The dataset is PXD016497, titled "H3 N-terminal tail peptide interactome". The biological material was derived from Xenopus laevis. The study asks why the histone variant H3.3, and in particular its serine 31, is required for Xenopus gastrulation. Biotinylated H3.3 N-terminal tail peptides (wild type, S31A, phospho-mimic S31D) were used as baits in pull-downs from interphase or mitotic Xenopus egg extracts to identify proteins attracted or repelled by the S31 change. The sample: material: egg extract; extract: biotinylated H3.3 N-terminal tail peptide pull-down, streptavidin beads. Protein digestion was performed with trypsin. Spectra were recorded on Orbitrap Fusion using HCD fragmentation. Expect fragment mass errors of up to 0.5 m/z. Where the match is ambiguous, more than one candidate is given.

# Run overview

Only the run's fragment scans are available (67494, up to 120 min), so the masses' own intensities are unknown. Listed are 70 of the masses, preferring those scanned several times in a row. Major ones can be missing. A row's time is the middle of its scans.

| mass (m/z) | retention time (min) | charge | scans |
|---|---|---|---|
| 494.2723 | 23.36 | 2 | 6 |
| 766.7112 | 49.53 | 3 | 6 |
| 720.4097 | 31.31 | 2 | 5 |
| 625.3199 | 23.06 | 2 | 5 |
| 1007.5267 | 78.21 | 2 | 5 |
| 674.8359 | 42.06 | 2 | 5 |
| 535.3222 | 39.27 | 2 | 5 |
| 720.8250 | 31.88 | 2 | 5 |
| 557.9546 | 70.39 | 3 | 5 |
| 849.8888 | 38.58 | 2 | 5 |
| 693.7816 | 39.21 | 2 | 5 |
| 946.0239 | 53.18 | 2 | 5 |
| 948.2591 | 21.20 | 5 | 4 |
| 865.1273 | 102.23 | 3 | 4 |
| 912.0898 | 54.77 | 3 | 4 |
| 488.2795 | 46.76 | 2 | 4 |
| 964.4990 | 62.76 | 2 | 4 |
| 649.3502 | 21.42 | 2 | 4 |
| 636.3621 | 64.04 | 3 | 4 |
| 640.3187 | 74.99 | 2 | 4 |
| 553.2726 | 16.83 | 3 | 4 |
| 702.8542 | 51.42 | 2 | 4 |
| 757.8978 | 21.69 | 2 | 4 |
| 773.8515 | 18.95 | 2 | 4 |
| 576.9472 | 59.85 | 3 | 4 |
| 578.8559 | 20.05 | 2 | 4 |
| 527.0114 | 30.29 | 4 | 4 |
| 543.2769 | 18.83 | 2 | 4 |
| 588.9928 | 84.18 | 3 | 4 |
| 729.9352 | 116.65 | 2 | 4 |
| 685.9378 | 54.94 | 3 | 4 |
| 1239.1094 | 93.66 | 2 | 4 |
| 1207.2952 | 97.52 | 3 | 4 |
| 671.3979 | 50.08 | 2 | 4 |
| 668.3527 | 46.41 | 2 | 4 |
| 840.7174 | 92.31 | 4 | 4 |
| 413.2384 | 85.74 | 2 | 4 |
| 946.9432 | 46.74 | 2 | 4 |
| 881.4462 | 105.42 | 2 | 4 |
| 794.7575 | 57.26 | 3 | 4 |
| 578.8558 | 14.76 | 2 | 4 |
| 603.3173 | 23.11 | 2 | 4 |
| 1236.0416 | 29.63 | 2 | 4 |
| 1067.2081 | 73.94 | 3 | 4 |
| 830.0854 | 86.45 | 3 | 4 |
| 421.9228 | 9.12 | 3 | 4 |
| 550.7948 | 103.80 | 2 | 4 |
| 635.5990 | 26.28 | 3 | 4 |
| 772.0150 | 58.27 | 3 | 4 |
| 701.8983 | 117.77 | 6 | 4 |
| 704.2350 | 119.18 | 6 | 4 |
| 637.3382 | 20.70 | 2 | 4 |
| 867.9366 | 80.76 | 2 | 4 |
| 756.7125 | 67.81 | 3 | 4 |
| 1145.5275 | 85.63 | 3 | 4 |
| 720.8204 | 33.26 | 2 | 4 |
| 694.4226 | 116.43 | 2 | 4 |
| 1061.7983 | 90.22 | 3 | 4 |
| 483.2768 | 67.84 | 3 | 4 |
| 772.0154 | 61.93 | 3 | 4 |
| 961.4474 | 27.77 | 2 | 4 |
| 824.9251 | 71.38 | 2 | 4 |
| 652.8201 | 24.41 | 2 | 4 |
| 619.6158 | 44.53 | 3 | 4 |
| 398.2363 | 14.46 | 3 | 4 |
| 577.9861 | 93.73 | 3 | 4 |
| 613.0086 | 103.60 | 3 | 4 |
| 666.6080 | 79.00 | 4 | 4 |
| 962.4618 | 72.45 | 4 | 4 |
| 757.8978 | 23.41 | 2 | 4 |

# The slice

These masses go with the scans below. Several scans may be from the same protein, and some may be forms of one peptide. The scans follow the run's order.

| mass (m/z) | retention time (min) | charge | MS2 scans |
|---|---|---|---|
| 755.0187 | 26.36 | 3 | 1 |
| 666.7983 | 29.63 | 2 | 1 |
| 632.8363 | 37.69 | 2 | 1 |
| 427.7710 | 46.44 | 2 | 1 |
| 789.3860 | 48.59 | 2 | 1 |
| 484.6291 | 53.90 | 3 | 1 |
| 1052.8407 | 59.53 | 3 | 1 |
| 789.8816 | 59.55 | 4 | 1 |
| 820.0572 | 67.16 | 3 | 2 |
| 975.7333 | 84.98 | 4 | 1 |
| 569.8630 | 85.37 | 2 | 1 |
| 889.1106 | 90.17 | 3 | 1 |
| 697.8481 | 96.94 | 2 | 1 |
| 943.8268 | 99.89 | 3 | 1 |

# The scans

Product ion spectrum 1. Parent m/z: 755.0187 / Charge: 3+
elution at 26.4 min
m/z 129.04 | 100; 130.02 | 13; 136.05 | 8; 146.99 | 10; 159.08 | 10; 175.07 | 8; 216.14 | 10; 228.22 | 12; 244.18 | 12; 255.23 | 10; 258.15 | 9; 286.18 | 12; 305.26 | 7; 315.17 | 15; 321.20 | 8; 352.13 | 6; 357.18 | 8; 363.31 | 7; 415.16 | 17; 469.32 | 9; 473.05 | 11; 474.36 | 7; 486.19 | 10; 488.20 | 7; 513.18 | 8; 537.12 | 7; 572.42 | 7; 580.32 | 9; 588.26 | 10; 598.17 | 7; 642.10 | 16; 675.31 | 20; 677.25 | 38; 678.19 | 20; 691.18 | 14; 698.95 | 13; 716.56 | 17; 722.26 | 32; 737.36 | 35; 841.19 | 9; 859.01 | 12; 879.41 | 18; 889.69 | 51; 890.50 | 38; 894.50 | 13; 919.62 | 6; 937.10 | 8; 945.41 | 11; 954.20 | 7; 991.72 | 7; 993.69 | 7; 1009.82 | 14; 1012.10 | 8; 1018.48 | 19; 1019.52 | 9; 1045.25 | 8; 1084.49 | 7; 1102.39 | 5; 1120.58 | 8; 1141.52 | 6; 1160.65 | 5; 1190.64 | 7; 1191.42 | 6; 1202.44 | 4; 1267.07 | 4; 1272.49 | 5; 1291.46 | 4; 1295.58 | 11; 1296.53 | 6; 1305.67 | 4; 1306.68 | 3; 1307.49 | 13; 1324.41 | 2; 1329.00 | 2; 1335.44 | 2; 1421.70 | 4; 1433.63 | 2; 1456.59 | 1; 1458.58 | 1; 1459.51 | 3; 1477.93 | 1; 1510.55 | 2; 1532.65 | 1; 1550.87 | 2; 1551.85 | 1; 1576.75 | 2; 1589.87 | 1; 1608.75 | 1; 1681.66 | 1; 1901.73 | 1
Ion assignments: 146.99 is y1 +K | 305.26 is y3 +SA | 580.32 is y6 +GMS | 677.25 is y7 +P | 991.72 is y9 +WK | 1190.64 is y12 +AGA | 1305.67 is y13 +D | 474.36 is y14^3 +D | 841.19 is y16^2 +ME | 889.69 is y17^2 +P | 954.20 is y18^2 +E | 1018.48 is y19^2 +E | 722.26 is y20^3 +K | 228.22 is b2 +VK | 357.18 is b3 +E | 486.19 is b4 +E | 1272.49 is b12 | 1458.58 is b13 +W | 129.04 is y1-H2O | 469.32 is b4-NH3 | 945.41 is y18-NH3^2 or y18-H2O^2 | 159.08 is W immonium | 678.19 is y7 M+1 | 1306.68 is y13 M+1
Top hit: VKEEPMEDDAGAWKPGMSSAK - near certain, 99%

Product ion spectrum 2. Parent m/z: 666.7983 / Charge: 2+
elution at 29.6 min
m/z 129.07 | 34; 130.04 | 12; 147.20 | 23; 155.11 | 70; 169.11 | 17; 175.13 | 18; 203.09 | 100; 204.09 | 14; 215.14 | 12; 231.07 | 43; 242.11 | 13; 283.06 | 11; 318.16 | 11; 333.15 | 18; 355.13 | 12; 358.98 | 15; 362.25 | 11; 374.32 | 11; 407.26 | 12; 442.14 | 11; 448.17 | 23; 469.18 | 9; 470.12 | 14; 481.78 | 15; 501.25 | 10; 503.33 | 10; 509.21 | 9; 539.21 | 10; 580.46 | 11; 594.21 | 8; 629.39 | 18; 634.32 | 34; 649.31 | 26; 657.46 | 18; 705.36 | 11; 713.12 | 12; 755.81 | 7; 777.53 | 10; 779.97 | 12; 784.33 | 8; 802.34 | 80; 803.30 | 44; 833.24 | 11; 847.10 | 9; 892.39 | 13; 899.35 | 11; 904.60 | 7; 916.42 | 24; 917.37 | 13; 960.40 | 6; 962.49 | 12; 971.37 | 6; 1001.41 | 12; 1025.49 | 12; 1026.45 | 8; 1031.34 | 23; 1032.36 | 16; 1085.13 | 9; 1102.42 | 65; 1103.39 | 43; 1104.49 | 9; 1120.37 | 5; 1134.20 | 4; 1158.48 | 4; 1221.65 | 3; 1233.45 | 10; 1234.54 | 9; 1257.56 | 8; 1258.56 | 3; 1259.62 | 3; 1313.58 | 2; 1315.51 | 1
Ion assignments: 147.20 is y1 +K | 333.15 is y3 +GE | 448.17 is y4 +D | 634.32 is y5 +W | 705.36 is y6 +A | 802.34 is y7 +P | 916.42 is y8 +N | 1031.34 is y9 +D | 1102.42 is y10 +A | 1233.45 is y11 +M | 231.07 is b2 +VM | 129.07 is y1-H2O | 784.33 is y7-H2O | 899.35 is y8-NH3 | 203.09 is a2 | 1158.48 is a11 | 803.30 is y7 M+1 | 917.37 is y8 M+1 | 1032.36 is y9 M+1 | 1103.39 is y10 M+1 | 1234.54 is y11 M+1
Top hit: VMADNPAWDGEK - near certain, 99%

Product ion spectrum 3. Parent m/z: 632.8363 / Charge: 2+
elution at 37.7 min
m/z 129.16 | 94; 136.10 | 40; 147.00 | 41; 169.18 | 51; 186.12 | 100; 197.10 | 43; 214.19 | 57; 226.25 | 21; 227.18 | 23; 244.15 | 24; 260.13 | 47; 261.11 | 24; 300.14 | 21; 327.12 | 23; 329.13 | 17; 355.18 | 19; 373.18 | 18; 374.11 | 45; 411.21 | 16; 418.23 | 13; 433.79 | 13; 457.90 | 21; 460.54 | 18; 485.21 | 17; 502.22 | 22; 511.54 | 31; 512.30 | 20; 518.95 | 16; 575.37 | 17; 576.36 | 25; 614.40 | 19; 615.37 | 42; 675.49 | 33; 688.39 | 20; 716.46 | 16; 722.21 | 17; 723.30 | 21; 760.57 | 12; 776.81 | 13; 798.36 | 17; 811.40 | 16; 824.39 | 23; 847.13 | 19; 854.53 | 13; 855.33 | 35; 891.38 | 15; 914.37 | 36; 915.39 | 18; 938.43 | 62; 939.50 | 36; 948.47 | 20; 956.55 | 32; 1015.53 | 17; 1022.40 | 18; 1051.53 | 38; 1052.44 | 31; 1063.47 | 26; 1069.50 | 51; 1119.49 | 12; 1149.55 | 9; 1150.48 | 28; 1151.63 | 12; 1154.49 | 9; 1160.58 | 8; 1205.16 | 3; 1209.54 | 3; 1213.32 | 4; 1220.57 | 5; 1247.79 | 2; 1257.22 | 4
Ion assignments: 576.36 is y5 | 723.30 is y6 +F | 824.39 is y7 +T | 938.43 is y8 +N | 1051.53 is y9 +I | 1150.48 is y10 +V | 214.19 is b2 +NV | 327.12 is b3 +I | 329.13 is y3-H2O | 197.10 is b2-NH3 | 186.12 is a2 | 939.50 is y8 M+1 | 1052.44 is y9 M+1 | 1151.63 is y10 M+1
Top hit: NVINTFTQTAR - very likely, 90%

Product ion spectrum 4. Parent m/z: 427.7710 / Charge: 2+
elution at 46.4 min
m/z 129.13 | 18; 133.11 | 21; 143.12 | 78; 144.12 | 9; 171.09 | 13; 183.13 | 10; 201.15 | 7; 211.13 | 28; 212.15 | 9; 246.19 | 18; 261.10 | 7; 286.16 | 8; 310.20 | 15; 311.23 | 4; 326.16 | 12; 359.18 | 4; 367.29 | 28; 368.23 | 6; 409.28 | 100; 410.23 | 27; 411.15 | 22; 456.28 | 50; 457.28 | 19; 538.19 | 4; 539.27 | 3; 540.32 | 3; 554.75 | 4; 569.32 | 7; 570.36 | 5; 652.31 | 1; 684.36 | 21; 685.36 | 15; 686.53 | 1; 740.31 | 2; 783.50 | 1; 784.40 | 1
Ion assignments: 246.19 is y2 +VK | 359.18 is y3 +L | 456.28 is y4 +P | 569.32 is y5 +I | 684.36 is y6 +D | 783.50 is y7 +V | 171.09 is b2 +AV | 286.16 is b3 +D | 129.13 is y1-H2O | 143.12 is a2 | 457.28 is y4 M+1
Top hit: AVDIPLVK - near certain, 99%

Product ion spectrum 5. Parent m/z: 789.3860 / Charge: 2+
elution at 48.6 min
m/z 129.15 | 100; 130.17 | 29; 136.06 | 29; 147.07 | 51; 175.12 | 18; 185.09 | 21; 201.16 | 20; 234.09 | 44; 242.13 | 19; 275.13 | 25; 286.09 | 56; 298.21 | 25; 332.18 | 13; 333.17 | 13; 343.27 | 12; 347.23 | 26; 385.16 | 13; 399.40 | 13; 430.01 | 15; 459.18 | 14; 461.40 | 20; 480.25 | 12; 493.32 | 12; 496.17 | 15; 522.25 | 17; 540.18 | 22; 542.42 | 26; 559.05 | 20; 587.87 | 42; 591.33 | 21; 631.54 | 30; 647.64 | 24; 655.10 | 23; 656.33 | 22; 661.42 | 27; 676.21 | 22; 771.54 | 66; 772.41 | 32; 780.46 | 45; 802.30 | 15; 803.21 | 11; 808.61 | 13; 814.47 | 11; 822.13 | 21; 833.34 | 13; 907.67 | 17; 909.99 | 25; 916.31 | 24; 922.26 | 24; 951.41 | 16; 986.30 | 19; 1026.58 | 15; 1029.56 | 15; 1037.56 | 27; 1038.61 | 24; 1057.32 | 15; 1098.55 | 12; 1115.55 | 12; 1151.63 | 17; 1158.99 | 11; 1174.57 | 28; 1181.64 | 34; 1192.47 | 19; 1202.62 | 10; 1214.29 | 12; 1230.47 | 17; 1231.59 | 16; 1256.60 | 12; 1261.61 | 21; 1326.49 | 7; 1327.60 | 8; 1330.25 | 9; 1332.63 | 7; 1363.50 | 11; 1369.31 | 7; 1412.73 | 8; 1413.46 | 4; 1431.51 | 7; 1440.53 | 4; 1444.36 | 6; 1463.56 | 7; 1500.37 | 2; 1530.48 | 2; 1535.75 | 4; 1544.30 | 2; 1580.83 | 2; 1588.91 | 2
Ion assignments: 147.07 is y1 +K | 234.09 is y2 +S | 347.23 is y3 +L | 661.42 is y6 +SLN | 1037.56 is y9 +DFN | 1174.57 is y10 +H | 587.87 is y10^2 | 1261.61 is y11 +S | 631.54 is y11^2 | 540.18 is b5 | 655.10 is b6 +D | 802.30 is b7 +F | 916.31 is b8 +N | 1230.47 is b11 +SLN | 129.15 is y1-H2O | 185.09 is b2-H2O | 385.16 is b4-H2O | 522.25 is b5-H2O | 986.30 is b9-NH3 | 1326.49 is b12-NH3 | 1413.46 is b13-NH3 | 175.12 is a2 | 1231.59 is b11 M+1
Top hit: DSLSHDFNSLNLSK isolated at M+1 - near certain, 99%

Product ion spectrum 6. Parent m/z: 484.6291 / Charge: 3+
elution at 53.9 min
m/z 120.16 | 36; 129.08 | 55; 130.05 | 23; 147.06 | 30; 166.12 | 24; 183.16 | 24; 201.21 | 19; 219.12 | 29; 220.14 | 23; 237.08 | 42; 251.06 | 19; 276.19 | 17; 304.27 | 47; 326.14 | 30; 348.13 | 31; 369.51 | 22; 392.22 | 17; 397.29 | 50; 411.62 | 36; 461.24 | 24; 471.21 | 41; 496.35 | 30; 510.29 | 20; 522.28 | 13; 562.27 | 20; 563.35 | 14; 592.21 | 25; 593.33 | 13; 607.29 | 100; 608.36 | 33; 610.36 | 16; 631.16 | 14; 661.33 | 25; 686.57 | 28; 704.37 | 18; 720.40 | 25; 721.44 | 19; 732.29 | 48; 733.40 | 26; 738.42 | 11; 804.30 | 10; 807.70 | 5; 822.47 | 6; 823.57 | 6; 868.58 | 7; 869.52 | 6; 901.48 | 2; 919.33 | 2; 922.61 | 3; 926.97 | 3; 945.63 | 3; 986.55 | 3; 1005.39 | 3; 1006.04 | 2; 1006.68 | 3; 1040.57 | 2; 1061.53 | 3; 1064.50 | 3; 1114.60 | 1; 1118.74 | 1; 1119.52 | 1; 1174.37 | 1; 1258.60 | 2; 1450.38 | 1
Ion assignments: 147.06 is y1 +K | 397.29 is y3 +HL | 510.29 is y4 +L | 607.29 is y5 +P | 304.27 is y5^2 | 720.40 is y6 +I | 1118.74 is y10 | 237.08 is b2 +VH | 562.27 is b5 +PLD | 661.33 is b6 +V | 732.29 is b7 +A | 129.08 is y1-H2O | 219.12 is b2-H2O | 704.37 is a7 | 733.40 is b7 M+1
Top hit: VHPLDVAIPLHLK - near certain, 99%

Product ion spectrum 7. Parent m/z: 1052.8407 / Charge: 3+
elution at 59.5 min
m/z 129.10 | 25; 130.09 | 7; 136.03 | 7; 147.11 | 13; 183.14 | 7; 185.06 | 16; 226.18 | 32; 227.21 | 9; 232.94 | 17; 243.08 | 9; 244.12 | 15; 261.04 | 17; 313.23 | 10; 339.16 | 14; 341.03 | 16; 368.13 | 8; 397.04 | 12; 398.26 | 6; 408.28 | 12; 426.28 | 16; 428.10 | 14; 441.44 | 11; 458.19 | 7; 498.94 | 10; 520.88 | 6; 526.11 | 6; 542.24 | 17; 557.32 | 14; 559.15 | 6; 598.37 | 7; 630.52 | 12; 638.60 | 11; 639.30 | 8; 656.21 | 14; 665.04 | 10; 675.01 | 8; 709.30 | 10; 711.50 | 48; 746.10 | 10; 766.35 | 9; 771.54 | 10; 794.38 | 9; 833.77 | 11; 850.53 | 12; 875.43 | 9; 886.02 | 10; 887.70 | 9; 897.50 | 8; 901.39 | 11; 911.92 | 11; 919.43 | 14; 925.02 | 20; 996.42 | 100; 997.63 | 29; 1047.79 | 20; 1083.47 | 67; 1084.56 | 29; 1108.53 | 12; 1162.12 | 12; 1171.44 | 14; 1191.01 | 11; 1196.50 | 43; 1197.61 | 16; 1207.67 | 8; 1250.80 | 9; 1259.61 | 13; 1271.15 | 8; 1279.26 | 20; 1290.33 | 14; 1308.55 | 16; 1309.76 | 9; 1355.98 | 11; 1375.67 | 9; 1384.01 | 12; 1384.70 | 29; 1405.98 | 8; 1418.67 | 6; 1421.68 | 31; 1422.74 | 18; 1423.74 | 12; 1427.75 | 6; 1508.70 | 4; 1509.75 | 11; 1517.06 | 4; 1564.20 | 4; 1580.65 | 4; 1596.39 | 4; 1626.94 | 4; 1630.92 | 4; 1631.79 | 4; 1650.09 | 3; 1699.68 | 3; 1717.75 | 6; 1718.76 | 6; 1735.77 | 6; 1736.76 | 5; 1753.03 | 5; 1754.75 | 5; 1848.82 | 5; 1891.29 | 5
Ion assignments: 147.11 is y1 +K | 557.32 is y5 | 656.21 is y6 +V | 996.42 is y9 +PQD | 498.94 is y9^2 | 1083.47 is y10 +S | 542.24 is y10^2 | 1196.50 is y11 +L | 1421.68 is y13 +PQ | 711.50 is y13^2 | 1508.70 is y14 +S | 1848.82 is y17 +PNE | 925.02 is y17^2 | 1108.53 is y20^2 +HTQ | 1250.80 is y22^2 +WV | 1279.26 is y23^2 +G | 1384.01 is y25^2 +PL | 261.04 is b2 +EM | 1308.55 is b11 | 1735.77 is b15 | 129.10 is y1-H2O | 243.08 is b2-H2O | 1717.75 is b15-H2O | 232.94 is a2 | 639.30 is y6-NH3 or b6-H2O | 1084.56 is y10 M+1 | 1197.61 is y11 M+1 | 1422.74 is y13 M+1 | 1718.76 is b15-H2O M+1 | 1736.76 is b15 M+1
Top hit: EMEPLGWVHTQPNESPQLSPQDVTTHAK - near certain, 99%

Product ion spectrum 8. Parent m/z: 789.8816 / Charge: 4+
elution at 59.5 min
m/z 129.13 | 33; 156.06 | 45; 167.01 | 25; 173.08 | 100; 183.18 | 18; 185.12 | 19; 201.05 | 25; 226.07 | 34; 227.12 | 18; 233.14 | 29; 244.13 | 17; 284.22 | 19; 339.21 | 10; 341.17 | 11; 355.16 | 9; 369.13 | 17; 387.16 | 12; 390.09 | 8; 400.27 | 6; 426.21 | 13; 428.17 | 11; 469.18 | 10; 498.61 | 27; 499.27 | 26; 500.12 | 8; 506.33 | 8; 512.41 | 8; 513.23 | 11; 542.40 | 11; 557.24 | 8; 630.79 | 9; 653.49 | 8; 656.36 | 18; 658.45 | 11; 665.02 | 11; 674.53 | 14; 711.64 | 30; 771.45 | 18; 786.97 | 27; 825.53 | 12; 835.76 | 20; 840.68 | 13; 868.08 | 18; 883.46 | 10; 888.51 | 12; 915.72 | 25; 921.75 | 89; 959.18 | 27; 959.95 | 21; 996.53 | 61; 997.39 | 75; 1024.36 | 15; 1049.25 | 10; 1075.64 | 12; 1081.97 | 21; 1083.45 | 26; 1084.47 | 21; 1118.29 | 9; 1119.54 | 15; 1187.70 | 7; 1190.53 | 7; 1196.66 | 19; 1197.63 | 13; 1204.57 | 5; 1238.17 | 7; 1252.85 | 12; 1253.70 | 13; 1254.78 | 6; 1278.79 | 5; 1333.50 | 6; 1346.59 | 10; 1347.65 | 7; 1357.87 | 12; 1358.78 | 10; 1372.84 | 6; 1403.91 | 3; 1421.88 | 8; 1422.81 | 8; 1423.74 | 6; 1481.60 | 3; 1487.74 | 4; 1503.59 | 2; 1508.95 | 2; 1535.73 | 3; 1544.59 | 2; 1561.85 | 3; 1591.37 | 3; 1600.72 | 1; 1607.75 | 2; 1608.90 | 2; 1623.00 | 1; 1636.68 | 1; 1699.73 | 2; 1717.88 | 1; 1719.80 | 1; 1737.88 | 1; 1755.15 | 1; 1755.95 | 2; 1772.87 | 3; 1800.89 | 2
Same neutral mass as scan 7, at another charge and at about the same time. The peaks in common include scan 7's y6, y9, y10, y10^2, y11, y13, y13^2 and y14.
Ion assignments: 355.16 is y3 +HAK | 557.24 is y5 +TT | 656.36 is y6 +V | 771.45 is y7 +D | 996.53 is y9 +PQ | 1083.45 is y10 +S | 542.40 is y10^2 | 1196.66 is y11 +L | 1421.88 is y13 +PQ | 711.64 is y13^2 | 1508.95 is y14 +S | 390.09 is b3 +EME | 129.13 is y1-H2O | 201.05 is y2-NH3 | 469.18 is b4-H2O | 233.14 is a2 | 1084.47 is y10 M+1 | 1197.63 is y11 M+1 | 1422.81 is y13 M+1
Top hit: EMEPLGWVHTQPNESPQLSPQDVTTHAK - very likely, 90%

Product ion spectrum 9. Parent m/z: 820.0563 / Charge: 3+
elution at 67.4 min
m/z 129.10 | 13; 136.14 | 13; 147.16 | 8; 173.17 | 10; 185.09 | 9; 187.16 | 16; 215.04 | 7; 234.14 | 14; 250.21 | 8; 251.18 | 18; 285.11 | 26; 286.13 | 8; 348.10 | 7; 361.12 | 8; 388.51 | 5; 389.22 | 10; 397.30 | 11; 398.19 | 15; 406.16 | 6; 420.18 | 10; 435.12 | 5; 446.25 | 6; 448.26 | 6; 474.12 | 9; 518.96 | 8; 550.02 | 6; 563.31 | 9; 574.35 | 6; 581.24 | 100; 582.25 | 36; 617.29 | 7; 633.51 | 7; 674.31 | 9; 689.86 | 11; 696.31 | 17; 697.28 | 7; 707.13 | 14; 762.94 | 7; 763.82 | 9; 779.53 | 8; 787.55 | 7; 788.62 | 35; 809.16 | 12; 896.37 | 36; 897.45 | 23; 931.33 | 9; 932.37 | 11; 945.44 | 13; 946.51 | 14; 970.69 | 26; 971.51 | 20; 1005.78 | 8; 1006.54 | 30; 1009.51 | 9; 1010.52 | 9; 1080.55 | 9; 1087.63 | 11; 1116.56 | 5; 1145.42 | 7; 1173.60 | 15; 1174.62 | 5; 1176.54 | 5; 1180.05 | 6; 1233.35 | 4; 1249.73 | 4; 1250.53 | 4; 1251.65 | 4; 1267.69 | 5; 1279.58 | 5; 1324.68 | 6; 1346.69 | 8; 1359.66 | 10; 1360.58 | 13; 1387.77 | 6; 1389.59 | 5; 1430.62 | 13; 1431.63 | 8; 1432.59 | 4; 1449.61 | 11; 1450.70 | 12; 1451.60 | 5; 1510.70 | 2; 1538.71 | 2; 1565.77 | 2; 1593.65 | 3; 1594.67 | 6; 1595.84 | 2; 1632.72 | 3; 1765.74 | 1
Ion assignments: 147.16 is y1 +K | 234.14 is y2 +S | 397.30 is y3 +Y | 581.24 is y5 +PS | 696.31 is y6 +D | 896.37 is y8 +SI | 1009.51 is y9 +I | 1080.55 is y10 +A | 970.69 is y18^2 | 1005.78 is y19^2 +A | 1087.63 is y20^2 +Y | 285.11 is b3 +LGN | 448.26 is b4 +Y | 689.86 is b13^2 | 1449.61 is b14 +A | 129.10 is y1-H2O | 563.31 is y5-H2O | 1538.71 is y14-H2O | 1360.58 is b13-H2O | 1632.72 is b16-NH3 | 420.18 is a4 | 136.14 is Y immonium | 582.25 is y5 M+1 | 697.28 is y6 M+1 | 897.45 is y8 M+1 | 1450.70 is b14 M+1
Top hit: LGNYAGAVRDCEEAISIDPSYSK - near certain, 99%

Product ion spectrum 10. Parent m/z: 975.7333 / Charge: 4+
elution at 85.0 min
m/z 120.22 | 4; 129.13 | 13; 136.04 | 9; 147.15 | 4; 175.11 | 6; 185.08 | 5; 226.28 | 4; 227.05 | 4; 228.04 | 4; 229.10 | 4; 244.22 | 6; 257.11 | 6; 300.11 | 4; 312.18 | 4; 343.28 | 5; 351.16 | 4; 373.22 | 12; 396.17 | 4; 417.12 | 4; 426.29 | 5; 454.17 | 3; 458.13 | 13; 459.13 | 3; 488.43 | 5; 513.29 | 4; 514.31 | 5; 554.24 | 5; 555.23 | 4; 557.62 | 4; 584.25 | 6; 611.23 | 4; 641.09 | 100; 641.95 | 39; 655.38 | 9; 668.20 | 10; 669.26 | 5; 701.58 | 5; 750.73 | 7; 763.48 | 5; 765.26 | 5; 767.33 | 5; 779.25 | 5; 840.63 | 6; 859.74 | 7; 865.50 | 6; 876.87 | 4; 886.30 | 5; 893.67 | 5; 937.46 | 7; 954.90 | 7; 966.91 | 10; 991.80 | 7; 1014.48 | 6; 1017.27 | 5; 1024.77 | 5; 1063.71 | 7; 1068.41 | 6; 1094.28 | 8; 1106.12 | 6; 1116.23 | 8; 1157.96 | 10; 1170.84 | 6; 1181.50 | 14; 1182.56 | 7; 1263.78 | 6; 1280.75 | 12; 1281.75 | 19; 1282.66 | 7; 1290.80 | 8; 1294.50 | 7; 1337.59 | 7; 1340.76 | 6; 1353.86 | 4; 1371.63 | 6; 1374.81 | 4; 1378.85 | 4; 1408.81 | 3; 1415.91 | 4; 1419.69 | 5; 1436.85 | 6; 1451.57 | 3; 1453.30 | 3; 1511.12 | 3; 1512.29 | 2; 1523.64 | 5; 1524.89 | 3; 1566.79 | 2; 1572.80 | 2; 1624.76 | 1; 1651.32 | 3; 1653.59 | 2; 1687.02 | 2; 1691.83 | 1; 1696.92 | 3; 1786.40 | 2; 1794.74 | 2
Ion assignments: no ion series assigned
Top hit: unassigned

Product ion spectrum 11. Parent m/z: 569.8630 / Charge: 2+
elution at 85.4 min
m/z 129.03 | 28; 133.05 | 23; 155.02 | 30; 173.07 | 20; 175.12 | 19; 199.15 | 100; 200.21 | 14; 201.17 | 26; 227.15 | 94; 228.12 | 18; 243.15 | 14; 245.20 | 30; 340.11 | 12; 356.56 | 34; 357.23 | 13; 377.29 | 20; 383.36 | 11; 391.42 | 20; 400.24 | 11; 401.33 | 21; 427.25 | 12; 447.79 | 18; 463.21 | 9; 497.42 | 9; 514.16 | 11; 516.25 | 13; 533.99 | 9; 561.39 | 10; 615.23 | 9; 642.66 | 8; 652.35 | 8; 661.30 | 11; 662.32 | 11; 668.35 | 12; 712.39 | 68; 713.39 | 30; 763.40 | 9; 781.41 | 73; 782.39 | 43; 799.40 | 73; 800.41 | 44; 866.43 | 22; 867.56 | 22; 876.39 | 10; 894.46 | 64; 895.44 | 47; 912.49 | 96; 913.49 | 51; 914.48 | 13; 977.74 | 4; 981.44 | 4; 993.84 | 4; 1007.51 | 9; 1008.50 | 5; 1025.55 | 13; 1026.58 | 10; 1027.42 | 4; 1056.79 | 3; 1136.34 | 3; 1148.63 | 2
Ion assignments: 175.12 is y1 +R | 401.33 is y3 +IL | 516.25 is y4 +D | 615.23 is y5 +V | 712.39 is y6 +P | 356.56 is y6^2 | 799.40 is y7 +S | 400.24 is y7^2 | 912.49 is y8 +L | 1025.55 is y9 +L | 227.15 is b2 +IL | 340.11 is b3 +L | 427.25 is b4 +S | 447.79 is y8-H2O^2 | 199.15 is a2 | 713.39 is y6 M+1 | 800.41 is y7 M+1 | 913.49 is y8 M+1 | 1026.58 is y9 M+1
Top hit: ILLSPVDILR - near certain, 99%

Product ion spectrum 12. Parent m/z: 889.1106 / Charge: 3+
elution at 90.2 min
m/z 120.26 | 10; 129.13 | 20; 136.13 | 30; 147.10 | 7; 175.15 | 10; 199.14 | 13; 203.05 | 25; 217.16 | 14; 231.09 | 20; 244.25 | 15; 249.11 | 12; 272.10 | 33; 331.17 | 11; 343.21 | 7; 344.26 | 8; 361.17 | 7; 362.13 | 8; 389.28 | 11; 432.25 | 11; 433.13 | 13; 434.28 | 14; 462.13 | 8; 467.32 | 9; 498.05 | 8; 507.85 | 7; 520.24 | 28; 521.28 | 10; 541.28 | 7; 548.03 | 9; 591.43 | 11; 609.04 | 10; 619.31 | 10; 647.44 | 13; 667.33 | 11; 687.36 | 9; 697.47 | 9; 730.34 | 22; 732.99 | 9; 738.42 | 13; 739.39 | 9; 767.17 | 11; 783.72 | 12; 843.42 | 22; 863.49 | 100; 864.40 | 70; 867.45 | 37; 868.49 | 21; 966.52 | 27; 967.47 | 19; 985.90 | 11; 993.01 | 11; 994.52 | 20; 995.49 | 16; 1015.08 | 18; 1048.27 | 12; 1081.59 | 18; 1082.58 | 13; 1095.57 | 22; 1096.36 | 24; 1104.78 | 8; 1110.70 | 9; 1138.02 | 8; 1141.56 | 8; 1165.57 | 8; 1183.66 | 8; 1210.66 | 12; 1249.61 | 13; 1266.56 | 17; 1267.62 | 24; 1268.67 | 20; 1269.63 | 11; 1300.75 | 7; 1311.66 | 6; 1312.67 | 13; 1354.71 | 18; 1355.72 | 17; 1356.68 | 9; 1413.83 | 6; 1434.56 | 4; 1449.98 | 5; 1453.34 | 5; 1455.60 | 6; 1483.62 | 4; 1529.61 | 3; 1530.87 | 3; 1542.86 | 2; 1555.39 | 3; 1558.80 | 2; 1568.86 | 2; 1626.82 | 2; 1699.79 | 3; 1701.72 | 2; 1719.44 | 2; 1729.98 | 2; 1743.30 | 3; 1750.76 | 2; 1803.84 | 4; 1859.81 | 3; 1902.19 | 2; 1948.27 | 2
Ion assignments: 175.15 is y1 +R | 389.28 is y3 +LT | 520.24 is y4 +M | 619.31 is y5 +V | 863.49 is y7 +PF | 432.25 is y7^2 | 994.52 is y8 +M | 498.05 is y8^2 | 1095.57 is y9 +T | 1210.66 is y10 +D | 1267.62 is y11 +G | 1354.71 is y12 +S | 1483.62 is y13 +E | 1699.79 is y15 +DT | 467.32 is b5 | 667.33 is b7 +SI | 738.42 is b8 +A | 867.45 is b9 +E | 434.28 is b9^2 | 966.52 is b10 +V | 1081.59 is b11 +D | 541.28 is b11^2 | 1311.66 is b13 +TE | 1455.60 is b15 +SG | 1249.61 is y11-H2O | 1165.57 is b12-NH3 | 647.44 is b13-H2O^2 | 1015.08 is b20-H2O^2 | 521.28 is y4 M+1 | 864.40 is y7 M+1 | 868.49 is b9 M+1 | 967.47 is b10 M+1 | 995.49 is y8 M+1 | 1082.58 is b11 M+1 | 1268.67 is y11 M+1 | 1355.72 is y12 M+1
Top hit: KGPALSIAEVDTESGDTMPFVMLTR - near certain, 99%

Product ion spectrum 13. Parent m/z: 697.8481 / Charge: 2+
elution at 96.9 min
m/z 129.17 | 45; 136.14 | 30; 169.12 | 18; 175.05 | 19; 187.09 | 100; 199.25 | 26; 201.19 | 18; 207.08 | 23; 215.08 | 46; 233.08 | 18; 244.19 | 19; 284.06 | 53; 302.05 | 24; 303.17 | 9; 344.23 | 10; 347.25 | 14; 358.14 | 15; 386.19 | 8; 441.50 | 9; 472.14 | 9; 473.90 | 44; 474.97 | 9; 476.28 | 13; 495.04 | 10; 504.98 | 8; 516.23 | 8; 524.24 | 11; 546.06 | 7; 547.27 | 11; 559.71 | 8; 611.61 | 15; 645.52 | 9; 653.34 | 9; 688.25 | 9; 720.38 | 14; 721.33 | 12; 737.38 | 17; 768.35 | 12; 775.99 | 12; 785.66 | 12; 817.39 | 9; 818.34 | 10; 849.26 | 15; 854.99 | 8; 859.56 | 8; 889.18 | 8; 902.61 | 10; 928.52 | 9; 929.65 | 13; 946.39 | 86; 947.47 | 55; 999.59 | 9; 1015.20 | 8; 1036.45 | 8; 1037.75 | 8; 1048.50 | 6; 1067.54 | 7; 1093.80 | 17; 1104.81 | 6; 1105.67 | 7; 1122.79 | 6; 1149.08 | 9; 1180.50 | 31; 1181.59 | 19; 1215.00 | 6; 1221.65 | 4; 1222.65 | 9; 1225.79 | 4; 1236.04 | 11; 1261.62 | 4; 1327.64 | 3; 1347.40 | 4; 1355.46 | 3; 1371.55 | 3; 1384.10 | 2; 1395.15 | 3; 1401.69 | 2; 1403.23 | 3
Ion assignments: 347.25 is y3 +SLK | 476.28 is y4 +E | 720.38 is y6 +ML | 849.26 is y7 +E | 946.39 is y8 +P | 473.90 is y8^2 | 547.27 is y9^2 +F | 1180.50 is y10 +S | 215.08 is b2 +DV | 302.05 is b3 +S | 546.06 is b5 +FP | 1048.50 is b9 | 129.17 is y1-H2O | 1261.62 is y11-H2O | 284.06 is b3-H2O | 187.09 is a2 | 947.47 is y8 M+1 | 1181.59 is y10 M+1
Top hit: DVSFPEMLESLK - near certain, 99%

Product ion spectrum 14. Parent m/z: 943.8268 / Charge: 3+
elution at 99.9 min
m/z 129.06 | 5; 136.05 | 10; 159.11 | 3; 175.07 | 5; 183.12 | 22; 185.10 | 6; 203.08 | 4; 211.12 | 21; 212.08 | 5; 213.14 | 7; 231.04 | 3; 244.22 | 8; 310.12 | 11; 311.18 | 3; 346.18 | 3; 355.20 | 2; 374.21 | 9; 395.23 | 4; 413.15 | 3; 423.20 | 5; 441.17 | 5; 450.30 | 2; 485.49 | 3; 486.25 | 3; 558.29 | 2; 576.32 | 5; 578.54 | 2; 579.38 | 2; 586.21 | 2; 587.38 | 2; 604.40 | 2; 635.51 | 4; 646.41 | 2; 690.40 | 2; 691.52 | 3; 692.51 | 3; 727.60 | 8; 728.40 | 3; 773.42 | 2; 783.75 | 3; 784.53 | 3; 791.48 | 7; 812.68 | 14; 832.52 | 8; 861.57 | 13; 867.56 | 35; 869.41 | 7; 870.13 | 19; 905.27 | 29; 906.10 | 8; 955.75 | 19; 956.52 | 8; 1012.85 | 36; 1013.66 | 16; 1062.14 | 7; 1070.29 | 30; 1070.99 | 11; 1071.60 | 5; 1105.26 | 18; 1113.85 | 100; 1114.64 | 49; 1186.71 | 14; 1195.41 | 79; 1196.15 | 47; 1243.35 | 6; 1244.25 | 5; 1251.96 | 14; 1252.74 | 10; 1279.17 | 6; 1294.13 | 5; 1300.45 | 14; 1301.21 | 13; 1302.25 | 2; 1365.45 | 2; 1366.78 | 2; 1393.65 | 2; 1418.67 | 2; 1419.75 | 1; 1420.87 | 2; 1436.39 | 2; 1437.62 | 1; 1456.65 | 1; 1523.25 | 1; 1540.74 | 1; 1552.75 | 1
Ion assignments: 175.07 is y1 +R | 646.41 is y5 | 450.30 is y7^2 +PR | 635.51 is y10^2 +LWA | 727.60 is y12^2 +AL | 812.68 is y14^2 +GI | 869.41 is y15^2 +N | 905.27 is y16^2 +A | 955.75 is y17^2 +T | 1012.85 is y18^2 +N | 1070.29 is y19^2 +D | 1113.85 is y20^2 +S | 1195.41 is y21^2 +Y | 1251.96 is y22^2 +L | 1300.45 is y23^2 +P | 867.56 is y23^3 | 231.04 is b2 +ET | 441.17 is b4 +PL | 604.40 is b5 +Y | 691.52 is b6 +S | 213.14 is b2-H2O | 310.12 is b3-H2O | 423.20 is b4-H2O | 203.08 is a2 | 576.32 is a5 | 136.05 is Y immonium | 159.11 is W immonium
Top hit: ETPLYSDNTANGIALLWAPRPFNLR - near certain, 99%

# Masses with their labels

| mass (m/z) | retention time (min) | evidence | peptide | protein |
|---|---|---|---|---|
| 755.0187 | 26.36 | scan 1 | VKEEPMEDDAGAWKPGMSSAK | polr3d.L |
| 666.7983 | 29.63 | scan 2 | VMADNPAWDGEK | prpf8.S |
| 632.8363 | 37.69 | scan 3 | NVINTFTQTAR | fdxr.L |
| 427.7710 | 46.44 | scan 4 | AVDIPLVK | prpf8.S |
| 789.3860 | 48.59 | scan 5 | DSLSHDFNSLNLSK isolated at M+1 | upf2.S |
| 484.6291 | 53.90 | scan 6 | VHPLDVAIPLHLK | a variant or close relative of upf2.S |
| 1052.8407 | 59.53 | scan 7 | EMEPLGWVHTQPNESPQLSPQDVTTHAK | prpf8.S |
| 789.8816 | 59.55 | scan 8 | EMEPLGWVHTQPNESPQLSPQDVTTHAK | prpf8.S |
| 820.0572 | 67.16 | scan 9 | LGNYAGAVRDCEEAISIDPSYSK | sgta.S |
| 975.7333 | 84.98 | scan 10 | unlabelled | - |
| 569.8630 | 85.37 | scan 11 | ILLSPVDILR | fdxr.L |
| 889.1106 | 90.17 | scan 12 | KGPALSIAEVDTESGDTMPFVMLTR | upf2.S |
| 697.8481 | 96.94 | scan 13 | DVSFPEMLESLK | polr3d.L |
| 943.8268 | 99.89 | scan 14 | ETPLYSDNTANGIALLWAPRPFNLR | prpf8.S |

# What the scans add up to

- Scans 1 and 13: 2 peptides of Polymerase (RNA) III (DNA directed) polypeptide D, 44kDa L homeolog isoform X1 (polr3d.L, A0A8J0UP06). These scans cover residues 230-250 and 262-273 of its 411 residues.
- Scans 2, 4, 7, 8 and 14: 4 peptides of Pre-mRNA-processing-splicing factor 8 (prpf8.S, Q7ZX28). These scans cover residues 390-414, 421-428 and 2171-2210 of its 2335 residues.
- Scans 3 and 11: 2 peptides of NADPH:adrenodoxin oxidoreductase, mitochondrial (fdxr.L, Q5XGT9). These scans cover residues 85-95 and 188-197 of its 486 residues.
- Scans 5, 6 and 12: 3 peptides of Regulator of nonsense transcripts 2 (upf2.S, Q498G1) or of its close relatives.